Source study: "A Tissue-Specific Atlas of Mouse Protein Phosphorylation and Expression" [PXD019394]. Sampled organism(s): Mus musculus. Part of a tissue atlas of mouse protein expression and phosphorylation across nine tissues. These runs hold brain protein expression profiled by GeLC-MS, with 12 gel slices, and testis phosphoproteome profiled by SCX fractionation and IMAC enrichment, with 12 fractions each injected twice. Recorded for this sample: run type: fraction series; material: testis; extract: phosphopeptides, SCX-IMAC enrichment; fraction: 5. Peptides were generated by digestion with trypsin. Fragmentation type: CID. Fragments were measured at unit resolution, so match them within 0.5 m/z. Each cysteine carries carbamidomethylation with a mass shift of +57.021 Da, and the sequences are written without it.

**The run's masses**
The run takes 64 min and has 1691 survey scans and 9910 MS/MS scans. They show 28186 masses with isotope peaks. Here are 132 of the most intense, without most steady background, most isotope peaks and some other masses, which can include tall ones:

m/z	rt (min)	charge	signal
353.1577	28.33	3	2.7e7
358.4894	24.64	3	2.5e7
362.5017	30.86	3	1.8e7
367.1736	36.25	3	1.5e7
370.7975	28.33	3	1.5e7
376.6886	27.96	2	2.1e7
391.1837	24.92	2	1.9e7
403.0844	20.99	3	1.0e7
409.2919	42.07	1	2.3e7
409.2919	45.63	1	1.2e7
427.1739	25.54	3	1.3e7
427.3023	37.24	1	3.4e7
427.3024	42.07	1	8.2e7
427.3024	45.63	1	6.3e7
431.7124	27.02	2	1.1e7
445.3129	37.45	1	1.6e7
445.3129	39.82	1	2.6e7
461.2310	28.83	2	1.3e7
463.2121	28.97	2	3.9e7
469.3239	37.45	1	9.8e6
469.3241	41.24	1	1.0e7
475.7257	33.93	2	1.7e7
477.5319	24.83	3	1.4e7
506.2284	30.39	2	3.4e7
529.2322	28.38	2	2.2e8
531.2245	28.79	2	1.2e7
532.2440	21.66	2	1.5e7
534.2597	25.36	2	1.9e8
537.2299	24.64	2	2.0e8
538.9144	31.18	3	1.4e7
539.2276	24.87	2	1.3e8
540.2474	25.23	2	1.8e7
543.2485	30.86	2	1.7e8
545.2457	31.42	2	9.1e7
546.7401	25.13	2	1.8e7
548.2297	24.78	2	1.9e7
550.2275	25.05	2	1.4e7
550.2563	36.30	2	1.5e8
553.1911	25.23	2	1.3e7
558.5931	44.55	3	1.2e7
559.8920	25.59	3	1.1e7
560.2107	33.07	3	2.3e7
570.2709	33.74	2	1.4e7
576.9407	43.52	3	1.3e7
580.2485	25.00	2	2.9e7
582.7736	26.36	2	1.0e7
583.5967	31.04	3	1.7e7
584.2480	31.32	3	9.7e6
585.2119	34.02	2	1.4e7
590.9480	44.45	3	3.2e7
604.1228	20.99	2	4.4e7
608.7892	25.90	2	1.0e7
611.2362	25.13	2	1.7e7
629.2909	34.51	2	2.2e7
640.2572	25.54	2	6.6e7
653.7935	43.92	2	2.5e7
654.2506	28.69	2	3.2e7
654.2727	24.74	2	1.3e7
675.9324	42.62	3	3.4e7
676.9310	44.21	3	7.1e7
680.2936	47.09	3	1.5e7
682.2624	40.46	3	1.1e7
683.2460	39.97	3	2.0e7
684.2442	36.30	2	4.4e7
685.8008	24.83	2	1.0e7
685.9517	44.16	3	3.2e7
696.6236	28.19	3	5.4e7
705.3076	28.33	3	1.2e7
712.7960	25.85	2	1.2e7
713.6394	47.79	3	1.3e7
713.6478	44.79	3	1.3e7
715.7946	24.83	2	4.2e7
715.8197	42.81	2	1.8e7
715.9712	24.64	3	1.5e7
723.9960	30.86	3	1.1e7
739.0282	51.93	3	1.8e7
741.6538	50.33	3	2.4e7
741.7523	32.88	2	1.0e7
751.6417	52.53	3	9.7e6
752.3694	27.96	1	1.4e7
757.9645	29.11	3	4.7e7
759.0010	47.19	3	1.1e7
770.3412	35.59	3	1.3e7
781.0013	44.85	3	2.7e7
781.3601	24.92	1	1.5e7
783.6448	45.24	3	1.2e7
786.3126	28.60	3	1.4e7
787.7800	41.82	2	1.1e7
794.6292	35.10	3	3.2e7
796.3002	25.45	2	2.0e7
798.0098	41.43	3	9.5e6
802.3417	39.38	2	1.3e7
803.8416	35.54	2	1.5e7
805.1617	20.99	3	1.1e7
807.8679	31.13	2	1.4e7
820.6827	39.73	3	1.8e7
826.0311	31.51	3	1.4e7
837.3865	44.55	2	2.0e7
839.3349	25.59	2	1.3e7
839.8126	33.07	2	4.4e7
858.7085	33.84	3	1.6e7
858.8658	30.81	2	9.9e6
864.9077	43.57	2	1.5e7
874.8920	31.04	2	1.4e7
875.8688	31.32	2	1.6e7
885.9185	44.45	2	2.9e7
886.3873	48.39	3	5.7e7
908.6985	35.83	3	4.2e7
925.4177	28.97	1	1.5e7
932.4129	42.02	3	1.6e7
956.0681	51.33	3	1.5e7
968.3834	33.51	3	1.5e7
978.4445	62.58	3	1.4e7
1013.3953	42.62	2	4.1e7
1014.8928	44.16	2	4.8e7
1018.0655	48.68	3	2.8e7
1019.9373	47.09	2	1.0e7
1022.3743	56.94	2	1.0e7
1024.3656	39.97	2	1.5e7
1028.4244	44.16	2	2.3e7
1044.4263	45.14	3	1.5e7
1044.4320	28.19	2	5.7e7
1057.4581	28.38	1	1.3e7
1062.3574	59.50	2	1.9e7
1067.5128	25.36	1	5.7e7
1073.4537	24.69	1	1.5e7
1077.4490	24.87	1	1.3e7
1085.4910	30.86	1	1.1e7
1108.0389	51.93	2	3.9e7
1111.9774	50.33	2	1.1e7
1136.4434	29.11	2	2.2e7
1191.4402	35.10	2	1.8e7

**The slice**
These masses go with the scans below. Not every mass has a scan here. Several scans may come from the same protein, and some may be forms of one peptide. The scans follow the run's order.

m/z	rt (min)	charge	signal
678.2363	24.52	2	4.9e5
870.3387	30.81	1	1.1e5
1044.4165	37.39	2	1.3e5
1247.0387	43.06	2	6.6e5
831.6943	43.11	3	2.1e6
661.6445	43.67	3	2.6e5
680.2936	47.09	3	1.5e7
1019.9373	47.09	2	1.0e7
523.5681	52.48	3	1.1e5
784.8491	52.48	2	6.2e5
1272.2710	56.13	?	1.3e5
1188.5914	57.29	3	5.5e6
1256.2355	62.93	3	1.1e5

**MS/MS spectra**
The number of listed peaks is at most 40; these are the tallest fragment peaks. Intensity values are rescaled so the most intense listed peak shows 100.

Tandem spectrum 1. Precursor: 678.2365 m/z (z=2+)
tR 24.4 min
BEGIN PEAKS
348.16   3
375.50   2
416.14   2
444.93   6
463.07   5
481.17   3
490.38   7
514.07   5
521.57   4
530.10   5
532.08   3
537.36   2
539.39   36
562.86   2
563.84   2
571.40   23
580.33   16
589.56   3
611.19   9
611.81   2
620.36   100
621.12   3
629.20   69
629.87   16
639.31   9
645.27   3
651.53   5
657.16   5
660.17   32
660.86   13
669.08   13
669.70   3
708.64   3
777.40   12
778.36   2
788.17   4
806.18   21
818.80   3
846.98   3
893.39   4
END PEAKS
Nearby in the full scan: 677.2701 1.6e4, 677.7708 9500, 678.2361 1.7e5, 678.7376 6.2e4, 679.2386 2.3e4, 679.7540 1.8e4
Interpreted peaks: 639.31 [y(5)], 806.18 [y(6) +S(ph)], 893.39 [y(7) +S], 539.39 [y(9)++ +PS], 463.07 [b(4)], 532.08 [b(5)-H2O], 348.16 [a(3)], 629.20 [p-H3PO4++], 669.08 [p-H2O++]
Top candidate: (pyro)-QS(ph)PSSS(ph)PTHER - probable; (pyro)-QS(ph)PSS(ph)SPTHER - unlikely
Same sequence; the site is what is uncertain.
Protein: Choline-phosphate cytidylyltransferase A (Pcyt1a, P49586)

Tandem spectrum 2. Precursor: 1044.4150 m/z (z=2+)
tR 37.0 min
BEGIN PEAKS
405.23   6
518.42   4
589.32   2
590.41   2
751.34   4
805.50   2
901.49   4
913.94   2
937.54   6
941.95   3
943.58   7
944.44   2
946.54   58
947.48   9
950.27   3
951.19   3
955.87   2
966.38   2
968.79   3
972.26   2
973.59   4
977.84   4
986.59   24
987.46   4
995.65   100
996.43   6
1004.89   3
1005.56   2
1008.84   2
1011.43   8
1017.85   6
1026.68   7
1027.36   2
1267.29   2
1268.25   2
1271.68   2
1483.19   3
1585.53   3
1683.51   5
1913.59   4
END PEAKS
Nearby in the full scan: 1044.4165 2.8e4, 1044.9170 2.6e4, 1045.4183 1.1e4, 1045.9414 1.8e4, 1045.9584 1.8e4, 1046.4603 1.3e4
Interpreted peaks: 405.23 [y(3) +MVR], 518.42 [y(4) +I], 589.32 [y(5) +A], 805.50 [y(7) +SE], 972.26 [y(8) +S(ph)], 1267.29 [y(10) +KS(ph)], 950.27 [y(16)++], 1683.51 [b(15)], 1913.59 [b(17) +MV], 901.49 [y(16)-H3PO4++], 1585.53 [b(15)-H3PO4], 995.65 [p-H3PO4++], 1268.25 [y(10) iso1]
Top candidate: STSVDDTDKS(ph)S(ph)SEAIMVR - possible; STS(ph)VDDTDKSS(ph)SEAIMVR - unlikely; STSVDDTDKS(ph)SS(ph)EAIMVR - unlikely
Same sequence; the site is what is uncertain.
Protein: Cordon-bleu protein-like 1 (Cobll1, Q3UMF0), if the peptide is right

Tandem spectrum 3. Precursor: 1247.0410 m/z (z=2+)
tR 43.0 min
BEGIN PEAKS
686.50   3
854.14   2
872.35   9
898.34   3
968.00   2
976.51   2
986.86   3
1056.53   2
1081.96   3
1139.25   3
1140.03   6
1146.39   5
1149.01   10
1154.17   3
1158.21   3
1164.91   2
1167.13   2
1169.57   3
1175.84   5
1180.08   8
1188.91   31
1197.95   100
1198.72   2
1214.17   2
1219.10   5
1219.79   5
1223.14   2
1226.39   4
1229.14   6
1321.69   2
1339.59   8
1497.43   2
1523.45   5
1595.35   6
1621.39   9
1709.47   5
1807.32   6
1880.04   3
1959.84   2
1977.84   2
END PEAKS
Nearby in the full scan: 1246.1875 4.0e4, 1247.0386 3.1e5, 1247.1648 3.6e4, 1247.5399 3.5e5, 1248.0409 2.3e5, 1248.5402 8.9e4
Interpreted peaks: 872.35 [y(8)], 1154.17 [y(10) +S(ph)D], 1595.35 [y(15)], 1140.03 [y(21)++], 898.34 [b(8)], 1169.57 [b(11) +SAL], 1339.59 [b(13) +GI], 1621.39 [b(15) +S(ph)D], 854.14 [y(8)-H2O], 1497.43 [y(15)-H3PO4], 1321.69 [b(13)-H2O], 1523.45 [b(15)-H3PO4], 1977.84 [b(19)-H3PO4], 1197.95 [p-H3PO4++]
Top candidate: ITVEKDPDSALGIS(ph)DGETS(ph)PSSK - possible; ITVEKDPDSALGISDGET(ph)S(ph)PSSK - unlikely; ITVEKDPDSALGISDGETS(ph)PS(ph)SK - unlikely; ITVEKDPDSALGISDGETS(ph)PSS(ph)K - unlikely
Same sequence; the site is what is uncertain.
Protein: Cordon-bleu protein-like 1 (Cobll1, Q3UMF0), if the peptide is right

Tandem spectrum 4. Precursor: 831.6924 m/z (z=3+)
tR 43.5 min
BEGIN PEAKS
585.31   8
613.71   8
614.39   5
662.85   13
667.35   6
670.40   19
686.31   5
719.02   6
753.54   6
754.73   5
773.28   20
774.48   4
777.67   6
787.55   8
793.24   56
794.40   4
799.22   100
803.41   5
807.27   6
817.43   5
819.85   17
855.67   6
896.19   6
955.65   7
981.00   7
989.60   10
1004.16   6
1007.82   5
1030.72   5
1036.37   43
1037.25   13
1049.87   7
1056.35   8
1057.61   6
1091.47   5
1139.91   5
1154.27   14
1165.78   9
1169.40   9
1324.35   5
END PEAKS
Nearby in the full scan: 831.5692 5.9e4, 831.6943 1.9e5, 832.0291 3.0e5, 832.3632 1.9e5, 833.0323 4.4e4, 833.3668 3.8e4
Interpreted peaks: 1154.27 [y(10)], 1324.35 [y(12) +GI], 662.85 [y(12)++], 1139.91 [y(21)++], 686.31 [b(6)], 1169.40 [b(11)], 989.60 [b(19)-H2O++], 585.31 [b(11)++ or y(11)-H3PO4++], 613.71 [b(12)++ or y(12)-H3PO4++], 670.40 [b(13)++ or y(13)-H3PO4++], 1056.35 [b(10) or y(10)-H3PO4], 799.22 [p-H3PO4+++]
Top candidate: ITVEKDPDSALGISDGETS(ph)PSS(ph)K - unlikely; ITVEKDPDSALGISDGETS(ph)PS(ph)SK - unlikely; ITVEKDPDSALGIS(ph)DGETS(ph)PSSK - unlikely; ITVEKDPDSALGISDGET(ph)S(ph)PSSK - unlikely
Same sequence; the site is what is uncertain.
Protein: Cordon-bleu protein-like 1 (Cobll1, Q3UMF0), if the peptide is right

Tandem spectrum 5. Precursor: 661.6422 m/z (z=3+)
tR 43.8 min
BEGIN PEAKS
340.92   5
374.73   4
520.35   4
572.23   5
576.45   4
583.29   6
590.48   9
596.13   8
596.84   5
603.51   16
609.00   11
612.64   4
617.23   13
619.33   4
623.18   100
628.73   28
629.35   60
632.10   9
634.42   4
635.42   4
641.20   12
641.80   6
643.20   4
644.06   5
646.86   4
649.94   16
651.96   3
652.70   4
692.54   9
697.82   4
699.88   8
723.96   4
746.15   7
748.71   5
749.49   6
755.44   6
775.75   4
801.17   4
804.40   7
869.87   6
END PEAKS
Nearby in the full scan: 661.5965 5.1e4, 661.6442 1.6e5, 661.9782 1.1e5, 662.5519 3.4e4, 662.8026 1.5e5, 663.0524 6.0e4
Interpreted peaks: 590.48 [y(5)], 609.00 [y(11)++], 692.54 [y(12)++ +S(ph)], 699.88 [y(13)-H3PO4++], 583.29 [b(6)-NH3], 629.35 [p-H3PO4+++]
Top candidate: TGSLQLS(ph)STS(ph)IGTSSLKR - unlikely; TGSLQLS(ph)S(ph)TSIGTSSLKR - unlikely; TGSLQLS(ph)ST(ph)SIGTSSLKR - unlikely; TGSLQLSS(ph)TS(ph)IGTSSLKR - unlikely
Same sequence; the site is what is uncertain.
Protein: Cordon-bleu protein-like 1 (Cobll1, Q3UMF0), if the peptide is right

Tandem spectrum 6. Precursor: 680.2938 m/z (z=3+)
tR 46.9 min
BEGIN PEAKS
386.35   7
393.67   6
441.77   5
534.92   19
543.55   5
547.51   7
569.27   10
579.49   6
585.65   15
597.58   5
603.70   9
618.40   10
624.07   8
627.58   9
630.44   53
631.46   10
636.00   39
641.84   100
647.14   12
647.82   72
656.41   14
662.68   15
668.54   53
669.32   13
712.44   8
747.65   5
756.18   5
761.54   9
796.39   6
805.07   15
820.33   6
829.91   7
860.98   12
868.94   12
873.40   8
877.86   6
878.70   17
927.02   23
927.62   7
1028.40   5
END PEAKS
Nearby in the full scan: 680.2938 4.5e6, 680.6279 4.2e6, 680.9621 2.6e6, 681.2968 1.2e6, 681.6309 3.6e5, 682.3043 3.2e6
Interpreted peaks: 630.44 [y(6)], 668.54 [y(12)++], 761.54 [y(14)++ +GK], 805.07 [y(15)++ +S], 878.70 [y(16)++ +F], 927.02 [y(17)++ +P], 712.44 [y(14)-H3PO4++], 756.18 [y(15)-H3PO4++], 877.86 [y(17)-H3PO4++], 656.41 [b(12)-H3PO4++], 534.92 [y(10)++ or b(9)++], 569.27 [y(11)-H3PO4++ or b(10)-H2O++], 618.40 [y(11)++ or y(17)+++], 873.40 [b(8)-H3PO4 or y(9)-H3PO4], 647.82 [p-H3PO4+++], 631.46 [y(6) iso1]
Top candidate: WPFSGKTS(ph)PSSS(ph)PASLSR - likely; WPFSGKTS(ph)PSS(ph)SPASLSR - unlikely
Same sequence; the site is what is uncertain.
Protein: Choline-phosphate cytidylyltransferase A (Pcyt1a, P49586), if the peptide is right

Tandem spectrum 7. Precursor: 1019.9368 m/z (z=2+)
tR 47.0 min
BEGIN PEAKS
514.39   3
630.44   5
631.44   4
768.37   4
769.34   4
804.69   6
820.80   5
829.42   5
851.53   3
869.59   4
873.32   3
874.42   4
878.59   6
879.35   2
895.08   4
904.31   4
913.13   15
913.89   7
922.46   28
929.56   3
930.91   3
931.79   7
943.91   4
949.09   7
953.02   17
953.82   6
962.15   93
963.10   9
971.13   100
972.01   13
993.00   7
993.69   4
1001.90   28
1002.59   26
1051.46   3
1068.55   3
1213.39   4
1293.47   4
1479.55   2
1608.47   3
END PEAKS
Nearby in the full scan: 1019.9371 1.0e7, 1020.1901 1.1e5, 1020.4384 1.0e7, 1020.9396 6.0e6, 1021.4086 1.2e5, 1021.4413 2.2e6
Interpreted peaks: 630.44 [y(6)], 1608.47 [y(15)], 804.69 [y(15)++], 829.42 [y(16)-H3PO4++], 1479.55 [b(14)-H3PO4], 971.13 [p-H3PO4++]
Top candidate: WPFSGKTS(ph)PSSS(ph)PASLSR - unlikely; WPFSGKTSPSS(ph)S(ph)PASLSR - unlikely; WPFSGKTSPS(ph)SS(ph)PASLSR - unlikely; WPFS(ph)GKTSPSSS(ph)PASLSR - unlikely
Same sequence; the site is what is uncertain.
Protein: Choline-phosphate cytidylyltransferase A (Pcyt1a, P49586), if the peptide is right

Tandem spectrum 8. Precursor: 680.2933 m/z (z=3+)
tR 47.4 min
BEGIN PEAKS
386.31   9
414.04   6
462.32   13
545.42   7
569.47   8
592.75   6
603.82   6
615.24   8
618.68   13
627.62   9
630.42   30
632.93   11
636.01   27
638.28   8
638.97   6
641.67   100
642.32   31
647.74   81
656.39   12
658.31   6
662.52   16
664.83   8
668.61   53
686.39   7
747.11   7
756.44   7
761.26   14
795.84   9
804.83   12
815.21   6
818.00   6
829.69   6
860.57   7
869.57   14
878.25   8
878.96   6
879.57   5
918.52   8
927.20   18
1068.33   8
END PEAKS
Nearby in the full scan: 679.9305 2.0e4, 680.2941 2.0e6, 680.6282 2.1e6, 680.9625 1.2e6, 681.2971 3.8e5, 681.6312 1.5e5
Interpreted peaks: 462.32 [y(4)], 630.42 [y(6) +PA], 668.61 [y(12)++], 761.26 [y(14)++ +GK], 804.83 [y(15)++ +S], 927.20 [y(17)++ +PF], 795.84 [y(15)-H2O++], 829.69 [y(16)-H3PO4++], 869.57 [y(16)-H2O++], 686.39 [b(6)-NH3], 656.39 [b(12)-H3PO4++], 569.47 [y(11)-H3PO4++ or b(10)-H2O++], 618.68 [y(11)++ or y(17)+++], 878.25 [y(16)++ or y(17)-H3PO4++], 1068.33 [y(10) or b(9)], 647.74 [p-H3PO4+++]
Top candidate: WPFSGKTS(ph)PSSS(ph)PASLSR - possible; WPFSGKT(ph)SPSSS(ph)PASLSR - unlikely; WPFSGKTS(ph)PSS(ph)SPASLSR - unlikely; WPFSGKTS(ph)PS(ph)SSPASLSR - unlikely
Same sequence; the site is what is uncertain.
Protein: Choline-phosphate cytidylyltransferase A (Pcyt1a, P49586), if the peptide is right

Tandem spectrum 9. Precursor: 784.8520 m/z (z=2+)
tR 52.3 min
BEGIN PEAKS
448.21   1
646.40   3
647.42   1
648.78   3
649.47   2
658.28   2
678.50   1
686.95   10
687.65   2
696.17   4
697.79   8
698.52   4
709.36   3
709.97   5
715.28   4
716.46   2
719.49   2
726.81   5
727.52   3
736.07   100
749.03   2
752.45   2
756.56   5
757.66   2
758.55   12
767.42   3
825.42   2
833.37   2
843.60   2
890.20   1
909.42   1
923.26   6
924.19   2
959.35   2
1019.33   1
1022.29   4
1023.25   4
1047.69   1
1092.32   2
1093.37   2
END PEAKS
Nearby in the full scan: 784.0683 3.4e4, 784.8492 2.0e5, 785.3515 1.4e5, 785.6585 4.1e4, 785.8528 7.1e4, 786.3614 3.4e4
Interpreted peaks: 923.26 [y(7)], 1022.29 [y(8) +V], 646.40 [b(6)], 1023.25 [b(9) +S(ph)PL], 448.21 [y(4)-H3PO4], 658.28 [y(6)-H3PO4], 825.42 [y(7)-H3PO4], 715.28 [b(7)-H3PO4], 697.79 [y(11)++ or b(12)++], 736.07 [p-H3PO4++], 647.42 [b(6) iso1], 716.46 [b(7)-H3PO4 iso1]
Top candidate: SSPFKVS(ph)PLS(ph)FGR - confident
Protein: Caveolae-associated protein 2 (Cavin2, Q63918)

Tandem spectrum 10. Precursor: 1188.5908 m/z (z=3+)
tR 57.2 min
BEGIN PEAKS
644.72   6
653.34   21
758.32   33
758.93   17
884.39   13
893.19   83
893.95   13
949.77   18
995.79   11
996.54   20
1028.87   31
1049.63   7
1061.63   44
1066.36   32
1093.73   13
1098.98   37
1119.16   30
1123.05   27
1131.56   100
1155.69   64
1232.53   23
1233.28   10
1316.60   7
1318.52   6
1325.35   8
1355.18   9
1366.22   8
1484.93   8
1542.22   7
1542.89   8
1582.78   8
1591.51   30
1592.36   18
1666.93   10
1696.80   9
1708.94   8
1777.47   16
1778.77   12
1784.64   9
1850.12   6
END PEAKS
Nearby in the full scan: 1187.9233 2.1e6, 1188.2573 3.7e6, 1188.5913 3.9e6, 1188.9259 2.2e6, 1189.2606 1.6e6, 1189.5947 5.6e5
Interpreted peaks: 653.34 [y(12)++], 758.32 [y(14)++ +PL], 893.19 [y(17)++ +PGD], 1119.16 [y(21)++], 1232.53 [y(23)++ +PE], 1366.22 [y(25)++ +TS(ph)], 1591.51 [y(29)++], 1098.98 [y(30)+++ +L], 1696.80 [y(31)++ +P], 1131.56 [y(31)+++], 1325.35 [b(12)], 1093.73 [y(10)-H2O], 1542.22 [y(29)-H3PO4++], 1066.36 [y(30)-H3PO4+++], 884.39 [y(17)-H2O++ or y(17)-NH3++], 949.77 [y(18)++ or y(26)+++], 1028.87 [y(28)+++ or y(29)-H3PO4+++], 1061.63 [y(29)+++ or y(20)-H2O++], 1155.69 [p-H3PO4+++]
Top candidate: GIPLPT(ph)GDTS(ph)PEPELLPGDPLPPPKEVINGNIK with an M+2 precursor - possible; GIPLPTGDT(ph)S(ph)PEPELLPGDPLPPPKEVINGNIK with an M+2 precursor - unlikely; GIPLPT(ph)GDT(ph)SPEPELLPGDPLPPPKEVINGNIK with an M+2 precursor - unlikely
Same sequence; the site is what is uncertain.
Protein: Eukaryotic translation initiation factor 3 subunit G (Eif3g, Q9Z1D1)

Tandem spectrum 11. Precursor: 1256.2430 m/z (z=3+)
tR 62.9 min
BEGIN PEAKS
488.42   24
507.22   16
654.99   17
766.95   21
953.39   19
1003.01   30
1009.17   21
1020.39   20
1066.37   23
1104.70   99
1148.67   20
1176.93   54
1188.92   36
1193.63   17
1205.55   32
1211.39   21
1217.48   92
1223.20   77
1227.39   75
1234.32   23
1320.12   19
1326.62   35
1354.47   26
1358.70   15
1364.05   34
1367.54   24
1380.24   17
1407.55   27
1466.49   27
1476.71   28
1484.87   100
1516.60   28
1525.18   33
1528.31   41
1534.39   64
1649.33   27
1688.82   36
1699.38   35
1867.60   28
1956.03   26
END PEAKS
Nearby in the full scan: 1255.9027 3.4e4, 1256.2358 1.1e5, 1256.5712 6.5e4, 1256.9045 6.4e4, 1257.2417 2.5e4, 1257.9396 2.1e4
Interpreted peaks: 507.22 [y(5)], 953.39 [y(9)], 1104.70 [y(20)++], 1176.93 [y(22)++ +GS], 1227.39 [y(23)++ +T], 1320.12 [y(24)++ +W], 1364.05 [y(25)++ +S], 1484.87 [y(27)++ +NQ], 1534.39 [y(28)++ +V], 1699.38 [y(31)++ +TTQ], 1211.39 [b(22)++], 1407.55 [b(25)++ +FLM], 1326.62 [y(12)-H2O], 1528.31 [b(27)-H2O++], 1223.20 [p-H3PO4+++]
Top candidate: S(ph)NSTTQVNQSWTGSPRPAEPTDFLMLFEGSTSGR with an M+1 precursor - possible; SNS(ph)TTQVNQSWTGSPRPAEPTDFLMLFEGSTSGR with an M+1 precursor - unlikely; SNSTT(ph)QVNQSWTGSPRPAEPTDFLMLFEGSTSGR with an M+1 precursor - unlikely
Same sequence; the site is what is uncertain.
Protein: Centrosomal protein of 131 kDa (Cep131, Q62036), if the peptide is right

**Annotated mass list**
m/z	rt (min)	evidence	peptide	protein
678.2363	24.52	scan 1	(pyro)-QS(ph)PSSS(ph)PTHER (site uncertain)	Pcyt1a
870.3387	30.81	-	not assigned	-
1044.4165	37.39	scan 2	STSVDDTDKS(ph)S(ph)SEAIMVR (only a guess)	Cobll1, if the peptide is right
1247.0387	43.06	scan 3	ITVEKDPDSALGIS(ph)DGETS(ph)PSSK (only a guess)	Cobll1, if the peptide is right
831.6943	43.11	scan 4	ITVEKDPDSALGISDGETS(ph)PSS(ph)K (only a guess)	Cobll1, if the peptide is right
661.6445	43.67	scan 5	TGSLQLS(ph)STS(ph)IGTSSLKR (only a guess)	Cobll1, if the peptide is right
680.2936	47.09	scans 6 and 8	WPFSGKTS(ph)PSSS(ph)PASLSR (uncertain)	Pcyt1a, if the peptide is right
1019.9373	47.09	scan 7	WPFSGKTS(ph)PSSS(ph)PASLSR (only a guess)	Pcyt1a, if the peptide is right
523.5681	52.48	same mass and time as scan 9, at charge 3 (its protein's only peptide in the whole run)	SSPFKVS(ph)PLS(ph)FGR	Cavin2 (rests on one peptide)
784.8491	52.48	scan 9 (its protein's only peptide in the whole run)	SSPFKVS(ph)PLS(ph)FGR	Cavin2 (rests on one peptide)
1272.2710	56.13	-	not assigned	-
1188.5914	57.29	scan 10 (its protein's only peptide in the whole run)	GIPLPT(ph)GDTS(ph)PEPELLPGDPLPPPKEVINGNIK with an M+2 precursor (site uncertain)	Eif3g (rests on one peptide)
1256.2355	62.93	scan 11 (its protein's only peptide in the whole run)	S(ph)NSTTQVNQSWTGSPRPAEPTDFLMLFEGSTSGR with an M+1 precursor (uncertain)	Cep131, if the peptide is right (rests on one peptide)